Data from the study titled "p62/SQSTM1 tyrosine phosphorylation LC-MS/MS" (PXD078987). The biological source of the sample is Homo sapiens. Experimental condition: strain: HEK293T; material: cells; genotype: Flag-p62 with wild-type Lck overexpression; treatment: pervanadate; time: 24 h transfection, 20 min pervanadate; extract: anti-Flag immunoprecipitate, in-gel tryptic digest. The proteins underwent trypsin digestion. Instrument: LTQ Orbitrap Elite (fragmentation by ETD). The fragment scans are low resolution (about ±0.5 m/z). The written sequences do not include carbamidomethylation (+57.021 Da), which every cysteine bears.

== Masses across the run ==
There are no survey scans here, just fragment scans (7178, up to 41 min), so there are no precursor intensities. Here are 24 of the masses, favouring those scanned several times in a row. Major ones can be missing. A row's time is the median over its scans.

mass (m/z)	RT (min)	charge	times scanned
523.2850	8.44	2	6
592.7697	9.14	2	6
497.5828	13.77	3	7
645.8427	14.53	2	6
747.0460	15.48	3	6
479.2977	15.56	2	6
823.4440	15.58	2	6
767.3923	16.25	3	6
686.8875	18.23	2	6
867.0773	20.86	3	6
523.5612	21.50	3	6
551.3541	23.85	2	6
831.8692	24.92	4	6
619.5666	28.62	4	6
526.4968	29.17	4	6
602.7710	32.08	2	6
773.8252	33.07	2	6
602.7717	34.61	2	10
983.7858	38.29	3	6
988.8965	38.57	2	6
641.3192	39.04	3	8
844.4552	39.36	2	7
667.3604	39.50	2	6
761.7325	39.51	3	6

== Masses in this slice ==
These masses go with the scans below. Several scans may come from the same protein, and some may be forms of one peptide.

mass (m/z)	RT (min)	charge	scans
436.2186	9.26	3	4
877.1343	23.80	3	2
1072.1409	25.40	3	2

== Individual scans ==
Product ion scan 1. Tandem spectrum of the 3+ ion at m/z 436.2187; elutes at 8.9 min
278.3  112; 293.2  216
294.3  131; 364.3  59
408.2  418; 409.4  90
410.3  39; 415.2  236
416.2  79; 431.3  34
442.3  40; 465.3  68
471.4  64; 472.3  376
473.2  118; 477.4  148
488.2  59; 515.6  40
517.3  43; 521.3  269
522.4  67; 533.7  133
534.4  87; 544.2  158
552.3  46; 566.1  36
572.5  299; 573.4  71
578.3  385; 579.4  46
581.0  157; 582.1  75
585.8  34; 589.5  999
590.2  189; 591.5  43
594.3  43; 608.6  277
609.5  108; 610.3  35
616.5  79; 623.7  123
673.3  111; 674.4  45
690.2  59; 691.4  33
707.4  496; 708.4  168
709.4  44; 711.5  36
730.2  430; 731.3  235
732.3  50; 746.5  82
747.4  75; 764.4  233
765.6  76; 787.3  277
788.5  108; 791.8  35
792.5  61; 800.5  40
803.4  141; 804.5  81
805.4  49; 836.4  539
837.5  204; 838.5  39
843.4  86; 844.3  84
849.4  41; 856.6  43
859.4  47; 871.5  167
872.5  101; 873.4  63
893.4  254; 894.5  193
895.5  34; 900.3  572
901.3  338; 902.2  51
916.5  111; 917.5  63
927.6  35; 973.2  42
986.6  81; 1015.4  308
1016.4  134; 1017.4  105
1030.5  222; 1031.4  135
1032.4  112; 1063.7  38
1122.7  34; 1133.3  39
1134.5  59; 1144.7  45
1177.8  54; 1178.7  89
Peak annotations: no ion series assigned
Candidate: no reliable match

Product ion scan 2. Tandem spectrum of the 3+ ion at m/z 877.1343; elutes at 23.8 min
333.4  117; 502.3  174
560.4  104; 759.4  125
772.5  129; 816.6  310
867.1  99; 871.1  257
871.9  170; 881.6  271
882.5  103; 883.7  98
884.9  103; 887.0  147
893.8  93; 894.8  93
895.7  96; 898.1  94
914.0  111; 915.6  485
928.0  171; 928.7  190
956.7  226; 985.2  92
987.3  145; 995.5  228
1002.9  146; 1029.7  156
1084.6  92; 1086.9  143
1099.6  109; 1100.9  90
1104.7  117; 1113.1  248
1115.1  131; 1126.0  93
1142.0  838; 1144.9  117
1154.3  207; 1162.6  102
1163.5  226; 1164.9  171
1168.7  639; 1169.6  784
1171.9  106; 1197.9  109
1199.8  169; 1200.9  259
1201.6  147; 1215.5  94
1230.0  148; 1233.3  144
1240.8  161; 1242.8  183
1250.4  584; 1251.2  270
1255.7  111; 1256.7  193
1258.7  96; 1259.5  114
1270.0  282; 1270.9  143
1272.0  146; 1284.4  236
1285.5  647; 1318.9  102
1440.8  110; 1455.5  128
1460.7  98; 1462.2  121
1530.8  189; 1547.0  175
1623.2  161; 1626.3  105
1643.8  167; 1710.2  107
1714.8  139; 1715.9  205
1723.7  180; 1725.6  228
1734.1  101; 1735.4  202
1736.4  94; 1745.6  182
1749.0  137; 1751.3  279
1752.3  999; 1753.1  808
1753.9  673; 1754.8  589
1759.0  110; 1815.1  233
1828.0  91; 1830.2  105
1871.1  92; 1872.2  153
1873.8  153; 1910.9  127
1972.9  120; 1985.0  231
Peak annotations: 502.3 z5; 1201.6 z12; 1530.8 z15 +DIT; 1715.9 z17 +NA; 1815.1 z18 +V; 987.3 z20++ +TG; 1250.4 z25++; 816.6 c8; 915.6 c9 +V; 1029.7 c10 +N; 1643.8 c16; 1759.0 c17 +D; 1985.0 c19 +II; 759.4 z8 or c7; 1872.2 c18 or z19
Candidate: LVELDATGVNADITITDIISGLGSNK
Conf.: 0.90
Alternative assignments: n/a
Source protein: Protein zyg-11 homolog B (ZYG11B, Q9C0D3)

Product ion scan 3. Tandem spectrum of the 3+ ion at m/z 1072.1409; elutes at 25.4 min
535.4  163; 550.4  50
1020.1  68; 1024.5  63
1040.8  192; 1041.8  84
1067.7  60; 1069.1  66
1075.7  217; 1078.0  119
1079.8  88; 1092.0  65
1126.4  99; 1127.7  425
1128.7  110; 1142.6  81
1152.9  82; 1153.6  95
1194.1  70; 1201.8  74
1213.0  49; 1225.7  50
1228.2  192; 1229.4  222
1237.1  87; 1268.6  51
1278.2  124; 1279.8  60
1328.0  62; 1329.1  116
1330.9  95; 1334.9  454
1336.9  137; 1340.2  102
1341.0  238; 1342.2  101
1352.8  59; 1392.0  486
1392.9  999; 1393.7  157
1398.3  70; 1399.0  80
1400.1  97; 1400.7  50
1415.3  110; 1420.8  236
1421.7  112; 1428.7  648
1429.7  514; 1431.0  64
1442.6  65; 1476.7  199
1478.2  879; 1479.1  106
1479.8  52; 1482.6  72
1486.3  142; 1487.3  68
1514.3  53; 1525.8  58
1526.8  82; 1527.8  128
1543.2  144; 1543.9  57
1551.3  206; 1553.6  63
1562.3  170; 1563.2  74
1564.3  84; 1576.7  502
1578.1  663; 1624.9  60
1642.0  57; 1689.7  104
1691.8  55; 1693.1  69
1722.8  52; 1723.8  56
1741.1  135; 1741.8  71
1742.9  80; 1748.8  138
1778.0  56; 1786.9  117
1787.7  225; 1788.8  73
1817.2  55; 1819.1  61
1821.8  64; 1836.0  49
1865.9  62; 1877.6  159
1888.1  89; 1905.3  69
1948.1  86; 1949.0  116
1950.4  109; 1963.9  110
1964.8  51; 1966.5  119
Peak annotations: 1126.4 z9; 1576.7 z13; 1689.7 z14 +L; 1948.1 z16 +EE; 1075.7 z18++ +SD; 1228.2 z21++ +AFS; 1392.0 z24++ +DLV; 1153.6 c11; 1268.6 c12 +D; 1526.8 c14 +EE; 1399.0 c25++
Candidate: DEDGDLVAFSSDEELTM(+15.99)AMSYVKDDIFR
Conf.: 0.60
Alternative assignments: DEDGDLVAFSSDEELTMAM(+15.99)SYVKDDIFR, 0.25
Source protein: Sequestosome-1 (SQSTM1, Q13501)

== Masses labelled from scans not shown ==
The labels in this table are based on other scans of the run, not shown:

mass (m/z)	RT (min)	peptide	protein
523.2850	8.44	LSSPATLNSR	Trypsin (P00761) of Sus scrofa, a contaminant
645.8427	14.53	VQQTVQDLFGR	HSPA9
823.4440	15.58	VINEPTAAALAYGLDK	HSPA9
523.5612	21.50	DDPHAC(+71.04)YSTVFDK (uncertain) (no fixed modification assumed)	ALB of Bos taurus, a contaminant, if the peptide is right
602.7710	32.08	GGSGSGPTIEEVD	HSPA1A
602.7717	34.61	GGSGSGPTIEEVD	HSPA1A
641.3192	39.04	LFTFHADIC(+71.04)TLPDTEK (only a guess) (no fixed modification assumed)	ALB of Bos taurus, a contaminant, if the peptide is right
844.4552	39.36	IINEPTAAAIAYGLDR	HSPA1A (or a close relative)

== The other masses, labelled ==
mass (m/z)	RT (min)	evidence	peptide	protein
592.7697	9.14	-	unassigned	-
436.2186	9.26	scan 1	unassigned	-
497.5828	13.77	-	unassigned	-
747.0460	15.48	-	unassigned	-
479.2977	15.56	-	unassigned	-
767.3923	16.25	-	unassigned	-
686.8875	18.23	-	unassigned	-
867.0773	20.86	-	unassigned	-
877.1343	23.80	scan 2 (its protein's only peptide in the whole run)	LVELDATGVNADITITDIISGLGSNK	ZYG11B (rests on one peptide)
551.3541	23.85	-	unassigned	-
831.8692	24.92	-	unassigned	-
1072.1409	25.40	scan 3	DEDGDLVAFSSDEELTM(+15.99)AMSYVKDDIFR (site uncertain)	SQSTM1
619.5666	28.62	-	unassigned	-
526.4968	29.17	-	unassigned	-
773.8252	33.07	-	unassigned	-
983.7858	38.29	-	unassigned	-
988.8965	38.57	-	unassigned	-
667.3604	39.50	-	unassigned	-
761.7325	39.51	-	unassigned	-